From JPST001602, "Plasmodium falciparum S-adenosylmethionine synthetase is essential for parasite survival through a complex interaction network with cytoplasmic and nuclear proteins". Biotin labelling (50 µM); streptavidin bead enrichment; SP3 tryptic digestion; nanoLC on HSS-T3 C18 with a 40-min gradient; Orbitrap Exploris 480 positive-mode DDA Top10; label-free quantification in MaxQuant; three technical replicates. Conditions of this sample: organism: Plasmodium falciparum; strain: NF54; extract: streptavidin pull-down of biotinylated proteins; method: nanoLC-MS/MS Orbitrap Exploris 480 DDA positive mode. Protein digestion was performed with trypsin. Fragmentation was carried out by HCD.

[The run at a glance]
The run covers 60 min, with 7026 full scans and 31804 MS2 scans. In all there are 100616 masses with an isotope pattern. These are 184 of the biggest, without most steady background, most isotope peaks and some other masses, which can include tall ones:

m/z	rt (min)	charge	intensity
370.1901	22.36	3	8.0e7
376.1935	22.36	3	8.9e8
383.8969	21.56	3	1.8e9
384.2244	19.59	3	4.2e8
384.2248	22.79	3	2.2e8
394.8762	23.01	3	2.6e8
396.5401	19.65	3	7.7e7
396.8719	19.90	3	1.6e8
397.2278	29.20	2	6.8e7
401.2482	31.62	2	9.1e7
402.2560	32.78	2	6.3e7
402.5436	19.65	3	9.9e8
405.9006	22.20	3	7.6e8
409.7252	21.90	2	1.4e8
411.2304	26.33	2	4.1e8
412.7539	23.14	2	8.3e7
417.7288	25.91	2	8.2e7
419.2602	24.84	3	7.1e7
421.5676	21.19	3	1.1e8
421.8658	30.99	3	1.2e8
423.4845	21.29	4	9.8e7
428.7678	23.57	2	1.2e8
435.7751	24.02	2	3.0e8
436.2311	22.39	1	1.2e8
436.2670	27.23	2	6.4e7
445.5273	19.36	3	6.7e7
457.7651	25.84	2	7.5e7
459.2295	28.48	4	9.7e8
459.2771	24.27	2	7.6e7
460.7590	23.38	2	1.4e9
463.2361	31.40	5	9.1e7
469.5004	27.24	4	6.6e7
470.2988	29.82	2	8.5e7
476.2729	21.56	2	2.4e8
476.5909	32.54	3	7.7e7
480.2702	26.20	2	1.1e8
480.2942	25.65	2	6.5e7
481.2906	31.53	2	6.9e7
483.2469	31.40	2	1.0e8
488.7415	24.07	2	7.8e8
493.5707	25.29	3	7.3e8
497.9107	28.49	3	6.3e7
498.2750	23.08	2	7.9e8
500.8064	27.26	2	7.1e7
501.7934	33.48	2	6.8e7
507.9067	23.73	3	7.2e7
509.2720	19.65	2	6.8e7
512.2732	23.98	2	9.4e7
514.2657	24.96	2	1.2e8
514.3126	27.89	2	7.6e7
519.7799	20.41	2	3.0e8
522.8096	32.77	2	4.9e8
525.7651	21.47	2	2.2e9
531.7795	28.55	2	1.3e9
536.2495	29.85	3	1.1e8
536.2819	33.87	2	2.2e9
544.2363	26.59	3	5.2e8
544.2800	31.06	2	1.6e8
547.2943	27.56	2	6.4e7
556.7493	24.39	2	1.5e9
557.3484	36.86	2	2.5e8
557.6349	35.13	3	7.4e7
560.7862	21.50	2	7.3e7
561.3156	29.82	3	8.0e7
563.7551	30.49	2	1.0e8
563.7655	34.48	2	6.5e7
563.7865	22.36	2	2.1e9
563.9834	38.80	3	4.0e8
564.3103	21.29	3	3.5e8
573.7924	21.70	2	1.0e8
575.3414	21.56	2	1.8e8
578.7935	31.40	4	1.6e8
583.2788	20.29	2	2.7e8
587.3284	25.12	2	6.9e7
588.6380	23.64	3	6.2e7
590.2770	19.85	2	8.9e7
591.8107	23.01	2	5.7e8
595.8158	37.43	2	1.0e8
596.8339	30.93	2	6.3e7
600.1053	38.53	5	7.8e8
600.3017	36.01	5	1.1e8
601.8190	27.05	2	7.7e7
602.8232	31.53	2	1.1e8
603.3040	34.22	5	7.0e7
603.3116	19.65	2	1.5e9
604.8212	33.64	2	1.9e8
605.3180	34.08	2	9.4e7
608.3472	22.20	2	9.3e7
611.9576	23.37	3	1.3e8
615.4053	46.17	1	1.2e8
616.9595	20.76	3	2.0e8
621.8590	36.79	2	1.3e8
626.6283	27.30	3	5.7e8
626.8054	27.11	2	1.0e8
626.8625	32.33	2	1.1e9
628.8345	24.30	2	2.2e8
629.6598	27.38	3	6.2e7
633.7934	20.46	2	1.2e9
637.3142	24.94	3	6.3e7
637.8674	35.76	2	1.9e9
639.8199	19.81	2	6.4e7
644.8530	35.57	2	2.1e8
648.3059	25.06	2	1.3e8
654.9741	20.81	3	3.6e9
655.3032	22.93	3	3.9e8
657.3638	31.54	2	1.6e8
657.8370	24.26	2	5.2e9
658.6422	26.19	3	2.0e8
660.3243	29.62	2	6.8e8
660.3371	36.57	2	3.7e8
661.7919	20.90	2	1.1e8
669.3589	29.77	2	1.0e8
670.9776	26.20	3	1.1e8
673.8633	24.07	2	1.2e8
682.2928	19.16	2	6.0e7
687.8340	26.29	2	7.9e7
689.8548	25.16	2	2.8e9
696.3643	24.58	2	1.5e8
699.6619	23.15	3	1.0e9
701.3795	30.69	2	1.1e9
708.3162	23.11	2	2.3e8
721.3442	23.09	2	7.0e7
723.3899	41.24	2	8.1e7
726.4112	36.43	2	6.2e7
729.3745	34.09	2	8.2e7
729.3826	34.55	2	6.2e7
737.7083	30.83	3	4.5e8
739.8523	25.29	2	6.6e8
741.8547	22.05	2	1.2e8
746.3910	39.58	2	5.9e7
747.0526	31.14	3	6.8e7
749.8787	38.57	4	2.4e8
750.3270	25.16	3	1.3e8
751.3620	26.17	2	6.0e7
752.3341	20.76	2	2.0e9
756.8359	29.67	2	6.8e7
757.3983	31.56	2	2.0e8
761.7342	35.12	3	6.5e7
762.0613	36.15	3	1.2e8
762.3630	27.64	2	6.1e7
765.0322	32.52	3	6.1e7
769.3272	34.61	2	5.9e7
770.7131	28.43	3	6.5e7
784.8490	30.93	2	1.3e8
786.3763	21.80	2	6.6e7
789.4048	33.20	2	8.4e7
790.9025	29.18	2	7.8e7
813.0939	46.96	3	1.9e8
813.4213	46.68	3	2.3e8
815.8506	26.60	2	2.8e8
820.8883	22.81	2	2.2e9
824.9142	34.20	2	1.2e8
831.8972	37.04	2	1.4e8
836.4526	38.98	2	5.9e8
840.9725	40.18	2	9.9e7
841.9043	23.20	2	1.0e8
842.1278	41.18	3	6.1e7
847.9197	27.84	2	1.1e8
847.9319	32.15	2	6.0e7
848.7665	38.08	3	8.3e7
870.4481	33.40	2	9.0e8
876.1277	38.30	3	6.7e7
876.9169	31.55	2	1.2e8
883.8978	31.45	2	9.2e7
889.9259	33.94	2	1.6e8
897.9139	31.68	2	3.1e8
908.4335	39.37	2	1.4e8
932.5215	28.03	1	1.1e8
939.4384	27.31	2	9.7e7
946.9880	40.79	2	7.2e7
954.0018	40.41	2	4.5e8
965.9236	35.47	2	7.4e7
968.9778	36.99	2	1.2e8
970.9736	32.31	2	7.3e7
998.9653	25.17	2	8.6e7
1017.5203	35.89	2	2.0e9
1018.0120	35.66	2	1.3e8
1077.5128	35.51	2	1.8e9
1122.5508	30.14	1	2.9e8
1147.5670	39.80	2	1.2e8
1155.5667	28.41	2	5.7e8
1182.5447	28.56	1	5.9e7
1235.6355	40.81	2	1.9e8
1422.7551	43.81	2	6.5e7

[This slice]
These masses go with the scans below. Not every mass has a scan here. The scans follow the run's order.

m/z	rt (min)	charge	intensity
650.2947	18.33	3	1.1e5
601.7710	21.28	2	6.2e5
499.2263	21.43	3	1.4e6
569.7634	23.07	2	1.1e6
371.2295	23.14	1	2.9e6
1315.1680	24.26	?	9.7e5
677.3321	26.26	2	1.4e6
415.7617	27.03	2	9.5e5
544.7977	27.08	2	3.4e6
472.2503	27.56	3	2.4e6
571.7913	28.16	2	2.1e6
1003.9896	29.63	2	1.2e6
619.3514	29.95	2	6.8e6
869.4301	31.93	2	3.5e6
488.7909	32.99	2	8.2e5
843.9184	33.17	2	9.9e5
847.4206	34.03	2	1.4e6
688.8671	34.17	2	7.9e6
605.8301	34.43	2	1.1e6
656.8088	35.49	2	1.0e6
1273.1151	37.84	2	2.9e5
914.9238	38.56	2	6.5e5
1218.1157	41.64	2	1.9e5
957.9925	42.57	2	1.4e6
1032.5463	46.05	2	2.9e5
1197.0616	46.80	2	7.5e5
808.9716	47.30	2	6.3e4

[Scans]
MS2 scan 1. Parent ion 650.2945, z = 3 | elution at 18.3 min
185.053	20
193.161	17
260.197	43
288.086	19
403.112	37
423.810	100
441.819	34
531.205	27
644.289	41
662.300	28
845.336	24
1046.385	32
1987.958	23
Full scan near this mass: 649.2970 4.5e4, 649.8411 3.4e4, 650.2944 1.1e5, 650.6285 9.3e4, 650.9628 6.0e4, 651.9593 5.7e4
Candidates:
1. DGDDIKDGDDIKDGDDIK 90%
Identified fragments: 260.197 y2; 288.086 b3; 403.112 b4; 644.289 b6; 662.300 y6; 845.336 b16²⁺; 1046.385 b10

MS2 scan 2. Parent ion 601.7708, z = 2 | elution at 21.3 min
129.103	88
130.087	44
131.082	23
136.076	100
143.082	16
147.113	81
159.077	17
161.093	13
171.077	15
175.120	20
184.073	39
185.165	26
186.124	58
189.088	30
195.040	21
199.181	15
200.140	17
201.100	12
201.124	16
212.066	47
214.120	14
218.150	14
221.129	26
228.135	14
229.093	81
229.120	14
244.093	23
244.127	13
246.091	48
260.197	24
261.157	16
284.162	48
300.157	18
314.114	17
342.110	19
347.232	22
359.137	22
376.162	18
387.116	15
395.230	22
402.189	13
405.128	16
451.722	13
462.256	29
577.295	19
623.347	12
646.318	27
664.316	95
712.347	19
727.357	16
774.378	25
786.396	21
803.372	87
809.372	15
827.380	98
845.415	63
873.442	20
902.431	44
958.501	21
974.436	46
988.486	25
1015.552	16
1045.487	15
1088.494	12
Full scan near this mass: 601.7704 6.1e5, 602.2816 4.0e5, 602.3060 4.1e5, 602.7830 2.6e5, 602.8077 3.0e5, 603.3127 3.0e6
Candidates:
1. NNFYSDDSIK 99%
Identified fragments: 129.103 y1-H2O; 130.087 y1-NH3; 136.076 imm(Y); 147.113 y1; 201.100 a2; 212.066 b2-NH3; 229.093 b2; 260.197 y2; 347.232 y3; 359.137 b3-NH3; 376.162 b3; 405.128 internal-SDDS; 462.256 y4; 664.316 y6; 809.372 y7-H2O; 827.380 y7; 1088.494 y9

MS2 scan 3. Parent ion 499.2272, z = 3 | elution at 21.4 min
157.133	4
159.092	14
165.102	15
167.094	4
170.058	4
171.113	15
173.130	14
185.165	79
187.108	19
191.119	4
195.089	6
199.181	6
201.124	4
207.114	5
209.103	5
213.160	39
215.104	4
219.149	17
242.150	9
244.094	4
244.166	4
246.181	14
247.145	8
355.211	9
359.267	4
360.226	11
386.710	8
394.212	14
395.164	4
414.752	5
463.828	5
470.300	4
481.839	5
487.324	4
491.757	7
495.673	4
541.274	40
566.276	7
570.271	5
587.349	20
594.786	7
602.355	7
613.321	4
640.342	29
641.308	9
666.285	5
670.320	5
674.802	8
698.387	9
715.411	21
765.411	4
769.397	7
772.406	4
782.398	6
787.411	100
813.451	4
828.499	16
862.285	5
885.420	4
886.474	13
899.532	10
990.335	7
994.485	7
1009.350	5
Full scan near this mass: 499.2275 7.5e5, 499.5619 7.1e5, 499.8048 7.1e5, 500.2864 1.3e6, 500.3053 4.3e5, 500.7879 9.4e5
Candidates:
1. FC[+57.0215]GHDNYDQLVK 90%
Identified fragments: 244.166 y4²⁺; 246.181 y2; 359.267 y3; 470.300 y4-NH3; 487.324 y4; 566.276 y9²⁺; 594.786 y10²⁺; 602.355 y5; 666.285 b11-H2O²⁺; 674.802 y11²⁺; 765.411 y6; 994.485 y8; 1009.350 b8

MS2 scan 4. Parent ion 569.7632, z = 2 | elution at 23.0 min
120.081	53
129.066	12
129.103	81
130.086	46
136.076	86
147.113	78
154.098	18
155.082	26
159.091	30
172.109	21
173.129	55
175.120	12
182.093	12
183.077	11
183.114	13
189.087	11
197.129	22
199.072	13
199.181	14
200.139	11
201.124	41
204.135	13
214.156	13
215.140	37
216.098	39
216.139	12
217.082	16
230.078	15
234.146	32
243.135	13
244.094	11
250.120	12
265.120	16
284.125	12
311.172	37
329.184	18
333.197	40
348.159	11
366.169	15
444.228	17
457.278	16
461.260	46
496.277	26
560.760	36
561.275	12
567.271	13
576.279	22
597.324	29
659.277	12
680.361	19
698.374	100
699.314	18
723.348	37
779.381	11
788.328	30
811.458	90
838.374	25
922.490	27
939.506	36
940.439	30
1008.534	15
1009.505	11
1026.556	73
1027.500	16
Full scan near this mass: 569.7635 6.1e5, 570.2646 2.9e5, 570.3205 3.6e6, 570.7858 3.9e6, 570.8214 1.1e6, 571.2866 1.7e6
Candidates:
1. QATDFNEWK 99%
Identified fragments: 120.081 imm(F); 129.103 y1-H2O; 130.086 y1-NH3; 147.113 y1; 159.091 imm(W); 172.109 a2; 182.093 b2-H2O; 183.077 b2-NH3; 284.125 b3-NH3; 333.197 y2; 444.228 y3-H2O; 560.760 precursor-H2O²⁺; 576.279 y4; 659.277 b6-H2O; 723.348 y5; 788.328 b7-H2O; 838.374 y6
Likely co-fragmented peptide: ISQITTYVSK [z=2] - 201.124 b2; 234.146 y2; 329.184 b3; 496.277 y4; 597.324 y5; 698.374 y6; 811.458 y7; 1026.556 y9

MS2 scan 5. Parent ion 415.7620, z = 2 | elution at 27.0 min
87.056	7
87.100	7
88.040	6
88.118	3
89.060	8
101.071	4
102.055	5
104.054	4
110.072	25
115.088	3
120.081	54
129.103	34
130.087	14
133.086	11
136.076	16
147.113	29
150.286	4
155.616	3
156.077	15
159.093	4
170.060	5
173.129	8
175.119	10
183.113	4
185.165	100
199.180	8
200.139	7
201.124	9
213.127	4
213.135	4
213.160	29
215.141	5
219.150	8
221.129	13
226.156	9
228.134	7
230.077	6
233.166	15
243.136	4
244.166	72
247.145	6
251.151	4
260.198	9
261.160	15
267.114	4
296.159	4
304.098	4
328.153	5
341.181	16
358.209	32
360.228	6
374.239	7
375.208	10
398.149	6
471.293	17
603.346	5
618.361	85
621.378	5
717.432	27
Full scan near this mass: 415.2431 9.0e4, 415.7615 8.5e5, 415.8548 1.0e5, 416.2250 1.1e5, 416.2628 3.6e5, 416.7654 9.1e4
Candidates:
1. IVFINPK 99%
Identified fragments: 87.056 imm(N); 120.081 imm(F); 129.103 y1-H2O; 130.087 y1-NH3; 147.113 y1; 185.165 a2; 200.139 internal-IN-CO; 213.160 b2; 219.150 internal-VF-CO; 226.156 y2-H2O; 228.134 internal-IN; 233.166 internal-FI-CO; 244.166 y2; 247.145 internal-VF; 261.160 internal-FI; 341.181 y3-NH3; 358.209 y3; 360.228 b3; 471.293 y4; 618.361 y5; 717.432 y6

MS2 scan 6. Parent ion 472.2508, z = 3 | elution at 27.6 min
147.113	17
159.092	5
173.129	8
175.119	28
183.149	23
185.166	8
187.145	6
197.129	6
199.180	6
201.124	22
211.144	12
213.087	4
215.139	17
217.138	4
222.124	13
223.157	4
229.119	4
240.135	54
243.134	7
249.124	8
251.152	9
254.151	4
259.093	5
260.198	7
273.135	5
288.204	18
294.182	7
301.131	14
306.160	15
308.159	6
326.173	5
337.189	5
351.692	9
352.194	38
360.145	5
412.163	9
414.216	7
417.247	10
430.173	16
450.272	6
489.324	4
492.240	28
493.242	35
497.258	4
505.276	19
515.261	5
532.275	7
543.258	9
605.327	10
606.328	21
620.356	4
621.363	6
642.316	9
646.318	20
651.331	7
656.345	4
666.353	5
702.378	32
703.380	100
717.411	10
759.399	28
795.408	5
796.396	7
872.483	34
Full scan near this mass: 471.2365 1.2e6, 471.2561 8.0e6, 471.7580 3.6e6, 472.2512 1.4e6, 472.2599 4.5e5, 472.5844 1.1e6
Candidates:
1. IEYHLLNDEIR 99%
Identified fragments: 175.119 y1; 215.139 a2; 243.134 b2; 288.204 y2; 337.189 y8³⁺; 412.163 internal-EYH-H2O; 414.216 internal-YHL; 417.247 y3; 430.173 internal-EYH; 505.276 y8²⁺; 515.261 a4; 532.275 y4; 543.258 b4; 646.318 y5; 651.331 y10²⁺; 656.345 b5; 759.399 y6; 872.483 y7

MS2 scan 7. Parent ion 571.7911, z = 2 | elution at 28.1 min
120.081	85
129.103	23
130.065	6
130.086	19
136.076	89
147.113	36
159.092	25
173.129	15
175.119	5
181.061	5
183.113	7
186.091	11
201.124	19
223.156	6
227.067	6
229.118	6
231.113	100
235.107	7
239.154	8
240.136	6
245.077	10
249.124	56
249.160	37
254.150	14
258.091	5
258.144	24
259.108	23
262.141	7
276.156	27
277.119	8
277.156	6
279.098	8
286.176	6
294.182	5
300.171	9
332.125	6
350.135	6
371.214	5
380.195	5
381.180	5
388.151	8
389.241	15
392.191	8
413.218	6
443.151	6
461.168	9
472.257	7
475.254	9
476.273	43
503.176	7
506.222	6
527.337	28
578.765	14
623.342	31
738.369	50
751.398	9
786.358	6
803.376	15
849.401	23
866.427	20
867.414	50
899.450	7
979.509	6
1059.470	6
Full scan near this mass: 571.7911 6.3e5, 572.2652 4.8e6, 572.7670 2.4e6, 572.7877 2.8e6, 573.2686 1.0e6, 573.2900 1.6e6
Candidates:
1. KFEDSFLEK 90%
Identified fragments: 120.081 imm(F); 129.103 y1-H2O; 130.086 y1-NH3; 147.113 y1; 258.144 y2-H2O; 276.156 y2; 332.125 internal-DSF-H2O; 350.135 internal-DSF; 389.241 y3; 623.342 y5; 738.369 y6
Likely co-fragmented peptide: YLDYLNVDK [z=2] - 262.141 y2; 277.156 b2; 475.254 y4; 751.398 y6; 866.427 y7; 979.509 y8

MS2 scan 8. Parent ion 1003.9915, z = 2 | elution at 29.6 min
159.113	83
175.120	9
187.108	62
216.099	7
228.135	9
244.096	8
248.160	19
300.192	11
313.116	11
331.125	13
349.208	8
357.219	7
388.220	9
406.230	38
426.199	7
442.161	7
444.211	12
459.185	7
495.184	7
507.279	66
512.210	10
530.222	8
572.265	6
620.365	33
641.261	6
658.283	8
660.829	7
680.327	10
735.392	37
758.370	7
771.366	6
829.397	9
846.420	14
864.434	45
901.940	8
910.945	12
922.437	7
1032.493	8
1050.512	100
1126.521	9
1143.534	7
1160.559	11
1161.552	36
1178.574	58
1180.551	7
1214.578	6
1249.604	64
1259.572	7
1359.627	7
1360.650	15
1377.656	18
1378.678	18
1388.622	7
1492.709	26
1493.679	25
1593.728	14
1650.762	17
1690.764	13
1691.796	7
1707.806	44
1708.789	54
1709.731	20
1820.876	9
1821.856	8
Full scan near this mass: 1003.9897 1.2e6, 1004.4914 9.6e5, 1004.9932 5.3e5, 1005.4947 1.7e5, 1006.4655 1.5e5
Candidates:
1. SVIGGTDQAQWEDITGTTK 99%
Identified fragments: 159.113 a2; 187.108 b2; 216.099 internal-GGT; 228.135 internal-IGG; 248.160 y2; 300.192 b3; 331.125 internal-GGTD; 349.208 y3; 357.219 b4; 388.220 y4-H2O; 406.230 y4; 507.279 y5; 620.365 y6; 680.327 y12-H2O²⁺; 735.392 y7; 758.370 b8; 829.397 b9; 846.420 y8-H2O; 864.434 y8; 901.940 y17-H2O²⁺; 910.945 y17²⁺; 1032.493 y9-H2O; 1050.512 y9; 1126.521 b11-NH3; 1143.534 b11; 1160.559 y10-H2O; 1161.552 y10-NH3; 1178.574 y10; 1249.604 y11; 1360.650 y12-NH3; 1377.656 y12; 1492.709 y13; 1593.728 y14; 1650.762 y15; 1690.764 y16-NH3; 1707.806 y16; 1820.876 y17

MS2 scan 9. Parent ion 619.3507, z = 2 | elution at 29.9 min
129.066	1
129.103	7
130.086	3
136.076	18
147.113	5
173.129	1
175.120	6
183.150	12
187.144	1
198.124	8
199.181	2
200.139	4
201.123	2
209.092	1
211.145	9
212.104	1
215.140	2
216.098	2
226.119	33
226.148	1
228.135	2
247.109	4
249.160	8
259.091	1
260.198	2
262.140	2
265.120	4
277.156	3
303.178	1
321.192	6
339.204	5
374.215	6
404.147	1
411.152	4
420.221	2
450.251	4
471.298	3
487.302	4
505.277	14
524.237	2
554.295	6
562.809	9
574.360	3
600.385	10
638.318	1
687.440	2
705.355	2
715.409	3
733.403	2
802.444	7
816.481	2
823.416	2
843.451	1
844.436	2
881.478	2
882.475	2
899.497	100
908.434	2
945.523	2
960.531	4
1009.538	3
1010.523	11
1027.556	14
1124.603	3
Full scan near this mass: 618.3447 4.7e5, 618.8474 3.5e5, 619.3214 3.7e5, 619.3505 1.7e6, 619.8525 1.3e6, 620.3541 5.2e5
Candidates:
1. LPQPSDLLAQR 99%
Identified fragments: 175.120 y1; 183.150 a2; 198.124 internal-PQ-CO; 211.145 b2; 226.119 internal-PQ; 303.178 y2; 321.192 b3-H2O; 339.204 b3; 374.215 y3; 450.251 y8²⁺; 487.302 y4; 505.277 b5-H2O; 554.295 y10-NH3²⁺; 562.809 y10²⁺; 600.385 y5; 638.318 b6; 715.409 y6; 802.444 y7; 881.478 y8-H2O; 882.475 y8-NH3; 899.497 y8; 1009.538 y9-H2O; 1010.523 y9-NH3; 1027.556 y9; 1124.603 y10

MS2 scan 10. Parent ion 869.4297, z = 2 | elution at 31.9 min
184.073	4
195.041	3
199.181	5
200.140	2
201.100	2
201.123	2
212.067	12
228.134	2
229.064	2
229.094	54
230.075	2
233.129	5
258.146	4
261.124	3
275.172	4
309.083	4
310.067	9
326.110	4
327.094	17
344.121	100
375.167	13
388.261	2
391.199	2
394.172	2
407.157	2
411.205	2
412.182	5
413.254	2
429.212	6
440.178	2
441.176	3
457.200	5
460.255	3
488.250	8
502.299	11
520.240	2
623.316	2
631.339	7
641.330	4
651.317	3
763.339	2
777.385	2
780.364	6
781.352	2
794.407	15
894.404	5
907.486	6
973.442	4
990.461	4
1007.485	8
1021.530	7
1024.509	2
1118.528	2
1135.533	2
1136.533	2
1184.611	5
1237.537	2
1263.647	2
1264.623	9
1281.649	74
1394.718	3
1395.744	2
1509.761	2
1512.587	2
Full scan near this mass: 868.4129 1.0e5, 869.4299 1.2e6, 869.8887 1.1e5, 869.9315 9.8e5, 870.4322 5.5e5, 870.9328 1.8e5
Candidates:
1. NNDIPYNIYENLQK 99%
Identified fragments: 200.140 internal-NI-CO; 201.100 a2; 212.067 b2-NH3; 228.134 internal-NI; 229.094 b2; 233.129 internal-PY-CO; 258.146 y2-NH3; 261.124 internal-PY; 275.172 y2; 326.110 b3-H2O; 327.094 b3-NH3; 344.121 b3; 375.167 internal-PYN; 388.261 y3; 391.199 internal-YNI; 407.157 internal-YEN; 429.212 a4; 440.178 b4-NH3; 457.200 b4; 488.250 internal-IPYN; 502.299 y4; 520.240 internal-NIYE; 631.339 y5; 641.330 y10²⁺; 651.317 internal-PYNIY; 777.385 y6-NH3; 794.407 y6; 907.486 y7; 1021.530 y8; 1184.611 y9; 1263.647 y10-H2O; 1264.623 y10-NH3; 1281.649 y10; 1394.718 y11; 1509.761 y12

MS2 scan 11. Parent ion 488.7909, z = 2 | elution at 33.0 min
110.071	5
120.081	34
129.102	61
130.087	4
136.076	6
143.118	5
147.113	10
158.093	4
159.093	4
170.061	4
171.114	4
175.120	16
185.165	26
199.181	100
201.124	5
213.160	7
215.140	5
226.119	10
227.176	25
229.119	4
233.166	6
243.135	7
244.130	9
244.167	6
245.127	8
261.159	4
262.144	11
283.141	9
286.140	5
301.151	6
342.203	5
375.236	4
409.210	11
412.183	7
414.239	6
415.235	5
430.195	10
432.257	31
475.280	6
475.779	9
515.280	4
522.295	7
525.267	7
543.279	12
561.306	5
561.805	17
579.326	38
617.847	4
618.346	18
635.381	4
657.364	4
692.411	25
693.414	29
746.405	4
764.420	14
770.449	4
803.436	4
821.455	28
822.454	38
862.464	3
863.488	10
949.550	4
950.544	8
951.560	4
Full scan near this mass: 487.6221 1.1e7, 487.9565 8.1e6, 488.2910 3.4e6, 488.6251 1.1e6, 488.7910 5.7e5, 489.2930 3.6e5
Candidates:
1. IVEILFDK 99%
Identified fragments: 120.081 imm(F); 129.102 y1-H2O; 130.087 y1-NH3; 147.113 y1; 185.165 a2; 213.160 b2; 244.130 y2-H2O; 262.144 y2; 342.203 b3; 409.210 y3; 522.295 y4; 618.346 y5-NH3; 635.381 y5; 746.405 y6-H2O; 764.420 y6; 863.488 y7
Likely co-fragmented peptide: LIIGDKEIFGISR [z=3] - 175.120 y1; 227.176 b2; 375.236 y3; 432.257 y4; 579.326 y5; 692.411 y6; 821.455 y7; 949.550 y8

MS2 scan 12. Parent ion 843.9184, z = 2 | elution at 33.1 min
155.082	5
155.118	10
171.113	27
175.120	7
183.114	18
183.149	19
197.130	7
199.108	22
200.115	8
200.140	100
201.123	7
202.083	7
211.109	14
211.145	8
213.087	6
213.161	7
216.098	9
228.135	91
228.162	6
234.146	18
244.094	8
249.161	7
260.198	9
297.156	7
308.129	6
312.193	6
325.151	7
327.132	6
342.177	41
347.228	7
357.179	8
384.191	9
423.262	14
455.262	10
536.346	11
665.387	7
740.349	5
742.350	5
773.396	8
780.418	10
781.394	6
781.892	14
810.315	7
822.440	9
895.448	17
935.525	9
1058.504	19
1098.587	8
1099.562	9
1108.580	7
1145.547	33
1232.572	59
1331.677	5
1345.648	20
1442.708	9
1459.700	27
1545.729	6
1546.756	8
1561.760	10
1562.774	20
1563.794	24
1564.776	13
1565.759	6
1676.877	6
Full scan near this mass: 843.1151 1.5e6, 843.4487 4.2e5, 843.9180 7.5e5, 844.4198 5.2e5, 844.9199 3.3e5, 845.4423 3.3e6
Candidates:
1. NLNLSSYDDELYIK 99%
Identified fragments: 183.114 internal-LS-H2O; 200.140 a2; 201.123 internal-LS; 211.109 b2-NH3; 228.135 b2; 260.198 y2; 325.151 b3-NH3; 342.177 b3; 423.262 y3; 455.262 b4; 536.346 y4; 665.387 y5; 780.418 y6; 895.448 y7; 1058.504 y8; 1145.547 y9; 1232.572 y10; 1345.648 y11; 1459.700 y12

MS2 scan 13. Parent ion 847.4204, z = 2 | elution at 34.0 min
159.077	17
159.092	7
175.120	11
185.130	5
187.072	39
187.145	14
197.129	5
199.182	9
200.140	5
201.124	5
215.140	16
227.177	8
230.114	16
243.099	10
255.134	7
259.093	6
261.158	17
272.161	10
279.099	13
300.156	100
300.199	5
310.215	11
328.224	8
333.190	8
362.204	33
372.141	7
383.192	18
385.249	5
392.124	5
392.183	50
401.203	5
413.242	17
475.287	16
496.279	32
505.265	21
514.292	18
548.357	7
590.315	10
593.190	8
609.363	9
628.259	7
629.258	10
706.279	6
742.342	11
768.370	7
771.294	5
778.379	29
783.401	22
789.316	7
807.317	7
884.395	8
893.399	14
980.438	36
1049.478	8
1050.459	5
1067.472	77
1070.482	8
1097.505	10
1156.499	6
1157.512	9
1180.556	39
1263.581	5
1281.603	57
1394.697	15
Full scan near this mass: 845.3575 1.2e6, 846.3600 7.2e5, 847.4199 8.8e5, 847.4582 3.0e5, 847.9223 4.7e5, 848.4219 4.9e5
Candidates:
1. DALLTLSSDGMDITNK 99%
Identified fragments: 159.077 a2; 185.130 internal-AL; 187.072 b2; 187.145 internal-LT-CO; 197.129 internal-LT-H2O; 199.182 internal-LL-CO; 201.124 internal-LS; 215.140 internal-LT; 227.177 internal-LL; 261.158 y2; 272.161 a3; 300.156 b3; 310.215 internal-LLT-H2O; 328.224 internal-LLT; 362.204 y3; 385.249 a4; 413.242 b4; 475.287 y4; 496.279 b5-H2O; 514.292 b5; 590.315 y5; 609.363 b6-H2O; 778.379 y7; 893.399 y8; 980.438 y9; 1067.472 y10; 1180.556 y11; 1263.581 y12-H2O; 1281.603 y12; 1394.697 y13

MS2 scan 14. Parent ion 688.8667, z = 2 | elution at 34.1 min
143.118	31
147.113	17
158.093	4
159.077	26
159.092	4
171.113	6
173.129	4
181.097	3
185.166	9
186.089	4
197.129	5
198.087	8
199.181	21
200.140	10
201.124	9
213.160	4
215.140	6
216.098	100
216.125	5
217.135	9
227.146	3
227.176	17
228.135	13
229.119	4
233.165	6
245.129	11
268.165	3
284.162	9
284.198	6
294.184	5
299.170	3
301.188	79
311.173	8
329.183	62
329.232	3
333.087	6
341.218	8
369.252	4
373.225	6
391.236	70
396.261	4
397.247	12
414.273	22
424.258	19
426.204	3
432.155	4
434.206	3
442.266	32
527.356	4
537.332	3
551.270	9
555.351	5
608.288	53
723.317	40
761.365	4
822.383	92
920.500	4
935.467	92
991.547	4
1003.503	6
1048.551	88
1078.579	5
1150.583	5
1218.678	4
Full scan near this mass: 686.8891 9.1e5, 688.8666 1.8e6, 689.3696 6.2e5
Candidates:
1. TGGILIVDGC[+57.0215]PFK 99%
Identified fragments: 143.118 internal-GI-CO; 147.113 y1; 159.077 b2; 171.113 internal-GI; 185.166 internal-IV-CO; 198.087 b3-H2O; 199.181 internal-IL-CO; 213.160 internal-IV; 216.098 b3; 217.135 internal-PF-CO; 227.176 internal-IL; 228.135 internal-GGI; 245.129 internal-PF; 284.198 internal-GIL; 294.184 y2; 301.188 a4; 311.173 b4-H2O; 329.183 b4; 333.087 internal-DGC[+57.0215]; 341.218 internal-GGIL; 373.225 y3-H2O; 391.236 y3; 414.273 a5; 424.258 b5-H2O; 432.155 internal-VDGC[+57.0215]; 442.266 b5; 527.356 a6; 551.270 y4; 555.351 b6; 608.288 y5; 723.317 y6; 822.383 y7; 935.467 y8; 1048.551 y9

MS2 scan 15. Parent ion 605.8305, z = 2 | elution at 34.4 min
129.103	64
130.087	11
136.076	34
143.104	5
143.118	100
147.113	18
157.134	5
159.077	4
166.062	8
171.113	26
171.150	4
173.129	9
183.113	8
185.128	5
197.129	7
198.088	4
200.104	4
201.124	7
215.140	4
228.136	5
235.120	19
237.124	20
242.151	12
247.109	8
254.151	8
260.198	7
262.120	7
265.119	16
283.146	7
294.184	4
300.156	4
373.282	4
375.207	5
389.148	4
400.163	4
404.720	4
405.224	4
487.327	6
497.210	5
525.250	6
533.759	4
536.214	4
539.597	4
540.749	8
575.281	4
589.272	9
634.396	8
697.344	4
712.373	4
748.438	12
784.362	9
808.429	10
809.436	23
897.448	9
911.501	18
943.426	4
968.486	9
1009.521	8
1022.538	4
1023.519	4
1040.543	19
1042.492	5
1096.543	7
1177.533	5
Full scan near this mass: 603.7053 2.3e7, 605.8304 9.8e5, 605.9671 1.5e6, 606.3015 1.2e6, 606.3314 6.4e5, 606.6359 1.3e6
Candidates:
1. GIEYNFNLLK 99%
Identified fragments: 129.103 y1-H2O; 130.087 y1-NH3; 136.076 imm(Y); 143.118 a2; 147.113 y1; 171.113 b2; 228.136 internal-NL; 260.198 y2; 262.120 internal-NF; 300.156 b3; 373.282 y3; 375.207 internal-FNL; 487.327 y4; 634.396 y5; 748.438 y6; 911.501 y7; 1022.538 y8-H2O; 1023.519 y8-NH3; 1040.543 y8

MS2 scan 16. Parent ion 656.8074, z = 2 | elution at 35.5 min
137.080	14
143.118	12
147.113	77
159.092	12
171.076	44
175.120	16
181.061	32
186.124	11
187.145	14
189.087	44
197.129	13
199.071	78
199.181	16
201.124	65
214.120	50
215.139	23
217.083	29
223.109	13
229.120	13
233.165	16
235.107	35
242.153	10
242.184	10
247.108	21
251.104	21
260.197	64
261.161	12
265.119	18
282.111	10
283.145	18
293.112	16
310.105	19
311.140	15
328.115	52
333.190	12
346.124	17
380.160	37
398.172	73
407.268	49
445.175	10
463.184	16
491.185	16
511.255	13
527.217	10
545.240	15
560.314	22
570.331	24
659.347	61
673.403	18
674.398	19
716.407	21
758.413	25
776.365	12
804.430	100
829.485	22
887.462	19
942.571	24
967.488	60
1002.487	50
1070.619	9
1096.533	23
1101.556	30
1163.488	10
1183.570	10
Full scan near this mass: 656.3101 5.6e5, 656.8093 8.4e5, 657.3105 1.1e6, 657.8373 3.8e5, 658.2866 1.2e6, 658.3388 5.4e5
Candidates:
1. ESEYFSYFLK 99%
Identified fragments: 147.113 y1; 189.087 a2; 199.071 b2-H2O; 217.083 b2; 260.197 y2; 328.115 b3-H2O; 346.124 b3; 380.160 internal-YFS-H2O; 398.172 internal-YFS; 407.268 y3; 491.185 b4-H2O; 511.255 internal-SYFL; 527.217 internal-SEYF; 545.240 internal-FSYF; 570.331 y4; 804.430 y6; 967.488 y7; 1096.533 y8; 1183.570 y9

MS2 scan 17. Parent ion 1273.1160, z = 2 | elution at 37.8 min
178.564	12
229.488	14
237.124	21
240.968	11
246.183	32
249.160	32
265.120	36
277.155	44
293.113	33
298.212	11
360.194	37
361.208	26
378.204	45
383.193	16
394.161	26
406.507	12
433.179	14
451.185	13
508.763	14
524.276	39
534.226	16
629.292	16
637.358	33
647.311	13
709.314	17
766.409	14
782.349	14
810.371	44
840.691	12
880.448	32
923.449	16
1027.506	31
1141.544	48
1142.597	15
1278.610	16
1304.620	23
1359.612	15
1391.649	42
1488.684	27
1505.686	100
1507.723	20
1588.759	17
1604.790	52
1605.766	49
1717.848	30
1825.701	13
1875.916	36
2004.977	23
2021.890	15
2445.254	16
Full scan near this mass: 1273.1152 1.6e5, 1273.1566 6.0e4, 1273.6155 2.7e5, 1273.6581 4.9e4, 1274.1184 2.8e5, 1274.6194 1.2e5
Candidates:
1. IYTYEGTLVNSYNFNELYDVK 99%
Identified fragments: 237.124 internal-YT-CO; 246.183 y2; 249.160 a2; 265.120 internal-YT; 277.155 b2; 293.113 internal-YE; 360.194 b3-H2O; 361.208 y3; 378.204 b3; 394.161 internal-TYE; 451.185 internal-TYEG; 524.276 y4; 637.358 y5; 709.314 b6-H2O; 766.409 y6; 810.371 b7-H2O; 880.448 y7; 923.449 b8-H2O; 1027.506 y8; 1141.544 y9; 1304.620 y10; 1391.649 y11; 1488.684 y12-NH3; 1505.686 y12; 1604.790 y13; 1717.848 y14; 1875.916 y16; 2004.977 y17

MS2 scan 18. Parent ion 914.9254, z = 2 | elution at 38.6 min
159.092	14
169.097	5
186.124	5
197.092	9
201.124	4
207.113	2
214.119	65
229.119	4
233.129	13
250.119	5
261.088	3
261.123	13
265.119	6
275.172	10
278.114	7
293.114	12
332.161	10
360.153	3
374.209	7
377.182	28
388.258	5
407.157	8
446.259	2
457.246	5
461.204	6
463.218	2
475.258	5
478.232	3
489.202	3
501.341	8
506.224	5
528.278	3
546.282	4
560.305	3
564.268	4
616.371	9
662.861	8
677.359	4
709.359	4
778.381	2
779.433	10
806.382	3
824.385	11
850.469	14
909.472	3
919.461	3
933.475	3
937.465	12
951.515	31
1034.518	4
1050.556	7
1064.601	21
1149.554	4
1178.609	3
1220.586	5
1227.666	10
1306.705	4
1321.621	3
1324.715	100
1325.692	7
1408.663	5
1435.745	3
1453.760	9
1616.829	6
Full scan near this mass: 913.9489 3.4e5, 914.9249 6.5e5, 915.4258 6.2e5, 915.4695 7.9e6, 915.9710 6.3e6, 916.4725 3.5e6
Candidates:
1. FSWSTADTMLENLGEK 90%
Identified fragments: 159.092 imm(W); 207.113 a2; 446.259 y4; 560.305 y5; 933.475 y8; 1034.518 y9; 1149.554 y10; 1220.586 y11; 1321.621 y12; 1408.663 y13
Likely co-fragmented peptide: VNYEPYLTAYDLIGAK [z=2] - 214.119 b2; 275.172 y3; 377.182 b3; 388.258 y4; 501.341 y5; 506.224 b4; 616.371 y6; 779.433 y7; 850.469 y8; 951.515 y9; 1064.601 y10; 1227.666 y11; 1324.715 y12; 1453.760 y13; 1616.829 y14

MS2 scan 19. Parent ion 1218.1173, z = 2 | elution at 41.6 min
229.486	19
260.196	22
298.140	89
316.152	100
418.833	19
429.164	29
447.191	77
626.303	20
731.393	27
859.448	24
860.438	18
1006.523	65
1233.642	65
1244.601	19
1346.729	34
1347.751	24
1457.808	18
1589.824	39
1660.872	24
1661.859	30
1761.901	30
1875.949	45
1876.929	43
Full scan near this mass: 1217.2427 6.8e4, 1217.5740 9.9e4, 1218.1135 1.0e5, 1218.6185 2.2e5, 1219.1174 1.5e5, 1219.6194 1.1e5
Candidates:
1. DSIMINTADQLNLFQNEDIIK 99%
Identified fragments: 260.196 y2; 298.140 b3-H2O; 316.152 b3; 447.191 b4; 731.393 y6; 859.448 y7; 1006.523 y8; 1233.642 y10; 1346.729 y11; 1589.824 y13; 1660.872 y14; 1761.901 y15; 1875.949 y16

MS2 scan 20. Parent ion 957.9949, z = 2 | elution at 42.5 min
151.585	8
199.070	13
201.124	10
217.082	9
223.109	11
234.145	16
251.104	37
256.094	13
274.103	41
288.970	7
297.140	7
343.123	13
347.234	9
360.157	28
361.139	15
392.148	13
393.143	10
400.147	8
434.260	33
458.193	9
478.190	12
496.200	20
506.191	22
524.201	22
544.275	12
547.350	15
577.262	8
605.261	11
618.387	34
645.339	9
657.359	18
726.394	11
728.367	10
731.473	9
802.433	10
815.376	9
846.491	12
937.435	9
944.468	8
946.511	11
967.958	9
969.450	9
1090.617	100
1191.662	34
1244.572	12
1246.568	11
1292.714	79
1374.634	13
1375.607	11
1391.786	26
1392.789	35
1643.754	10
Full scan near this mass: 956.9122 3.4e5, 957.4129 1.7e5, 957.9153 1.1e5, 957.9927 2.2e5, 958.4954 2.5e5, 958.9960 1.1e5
Candidates:
1. SGESYVTTPFDIALSISK 99%
Identified fragments: 199.070 internal-ES-H2O; 201.124 internal-VT; 217.082 internal-ES; 223.109 internal-SY-CO; 234.145 y2; 251.104 internal-SY; 256.094 b3-H2O; 274.103 b3; 343.123 b4-H2O; 347.234 y3; 360.157 internal-PFD; 361.139 b4; 434.260 y4; 506.191 b5-H2O; 524.201 b5; 544.275 internal-PFDIA; 547.350 y5; 605.261 b6-H2O; 618.387 y6; 657.359 internal-PFDIAL; 731.473 y7; 846.491 y8; 1090.617 y10; 1191.662 y11; 1292.714 y12; 1391.786 y13; 1392.789 y13+i

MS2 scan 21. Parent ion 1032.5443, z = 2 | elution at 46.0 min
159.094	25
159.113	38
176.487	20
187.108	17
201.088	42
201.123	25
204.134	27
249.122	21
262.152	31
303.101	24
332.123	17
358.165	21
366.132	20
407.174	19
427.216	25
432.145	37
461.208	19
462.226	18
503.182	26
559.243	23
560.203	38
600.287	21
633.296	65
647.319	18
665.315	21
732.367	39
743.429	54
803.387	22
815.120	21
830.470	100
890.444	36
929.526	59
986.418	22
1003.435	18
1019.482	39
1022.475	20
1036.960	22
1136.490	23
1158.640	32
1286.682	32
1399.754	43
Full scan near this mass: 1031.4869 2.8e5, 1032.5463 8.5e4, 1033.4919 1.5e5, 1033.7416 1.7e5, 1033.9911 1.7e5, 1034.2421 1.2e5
Candidates:
1. SVYDSILEDIVSPSEIIGK 90%
Identified fragments: 159.113 a2; 187.108 b2; 204.134 y2; 427.216 internal-PSEI; 665.315 b6; 743.429 y7; 830.470 y8; 929.526 y9; 1022.475 b9; 1286.682 y12; 1399.754 y13

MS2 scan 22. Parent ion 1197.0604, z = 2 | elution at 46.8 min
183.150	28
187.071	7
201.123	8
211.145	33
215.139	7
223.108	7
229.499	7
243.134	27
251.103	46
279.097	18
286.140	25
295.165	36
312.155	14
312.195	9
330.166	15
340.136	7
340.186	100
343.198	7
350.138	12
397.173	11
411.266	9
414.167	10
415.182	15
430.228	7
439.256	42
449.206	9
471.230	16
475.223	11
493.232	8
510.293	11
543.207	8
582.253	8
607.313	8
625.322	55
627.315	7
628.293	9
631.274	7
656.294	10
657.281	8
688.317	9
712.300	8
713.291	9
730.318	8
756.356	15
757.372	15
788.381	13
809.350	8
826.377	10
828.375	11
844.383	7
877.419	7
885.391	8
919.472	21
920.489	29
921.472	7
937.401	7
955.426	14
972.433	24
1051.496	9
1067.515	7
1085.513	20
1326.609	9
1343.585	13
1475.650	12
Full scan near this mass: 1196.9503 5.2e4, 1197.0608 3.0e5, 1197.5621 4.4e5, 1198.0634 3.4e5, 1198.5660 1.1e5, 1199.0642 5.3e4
Candidates:
1. IESYYSTQIEEMPLEVADYL 99%
Identified fragments: 215.139 a2; 243.134 b2; 286.140 internal-VAD; 295.165 y2; 312.155 b3-H2O; 330.166 b3; 340.186 internal-PLE; 343.198 internal-TQI; 414.167 internal-SYY; 415.182 internal-EVAD; 430.228 internal-STQI; 439.256 internal-PLEV; 449.206 internal-VADY; 471.230 internal-EMPL; 475.223 b4-H2O; 493.232 b4; 510.293 internal-PLEVA; 543.207 internal-ESYY; 625.322 internal-PLEVAD; 656.294 b5; 826.377 b7-H2O; 844.383 b7; 919.472 y8; 972.433 b8; 1067.515 b9-H2O; 1085.513 b9; 1343.585 b11

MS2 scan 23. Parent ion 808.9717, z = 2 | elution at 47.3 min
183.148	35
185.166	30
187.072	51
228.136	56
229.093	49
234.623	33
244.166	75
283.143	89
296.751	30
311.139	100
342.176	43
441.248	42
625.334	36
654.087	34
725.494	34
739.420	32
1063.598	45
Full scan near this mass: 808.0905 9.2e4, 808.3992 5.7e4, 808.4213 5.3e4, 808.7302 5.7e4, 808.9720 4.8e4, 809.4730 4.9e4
Candidates:
1. INNVLLSFLIIDDK 90%
Identified fragments: 228.136 b2; 342.176 b3; 441.248 b4; 1063.598 y9

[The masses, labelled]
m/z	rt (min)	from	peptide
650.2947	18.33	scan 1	DGDDIKDGDDIKDGDDIK
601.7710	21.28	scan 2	NNFYSDDSIK
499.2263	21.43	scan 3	FC[+57.0215]GHDNYDQLVK
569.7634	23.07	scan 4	QATDFNEWK
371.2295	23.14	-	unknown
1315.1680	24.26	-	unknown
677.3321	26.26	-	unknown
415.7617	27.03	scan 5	IVFINPK
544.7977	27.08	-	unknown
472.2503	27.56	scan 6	IEYHLLNDEIR
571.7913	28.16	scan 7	KFEDSFLEK
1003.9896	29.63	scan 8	SVIGGTDQAQWEDITGTTK
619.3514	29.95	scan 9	LPQPSDLLAQR
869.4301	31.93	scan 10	NNDIPYNIYENLQK
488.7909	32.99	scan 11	IVEILFDK
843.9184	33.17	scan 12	NLNLSSYDDELYIK
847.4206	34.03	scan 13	DALLTLSSDGMDITNK
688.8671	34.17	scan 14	TGGILIVDGC[+57.0215]PFK
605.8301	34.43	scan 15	GIEYNFNLLK
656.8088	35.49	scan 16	ESEYFSYFLK
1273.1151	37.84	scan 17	IYTYEGTLVNSYNFNELYDVK
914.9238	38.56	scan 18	FSWSTADTMLENLGEK
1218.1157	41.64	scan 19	DSIMINTADQLNLFQNEDIIK
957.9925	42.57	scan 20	SGESYVTTPFDIALSISK
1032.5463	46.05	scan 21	SVYDSILEDIVSPSEIIGK
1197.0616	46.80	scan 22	IESYYSTQIEEMPLEVADYL
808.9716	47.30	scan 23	INNVLLSFLIIDDK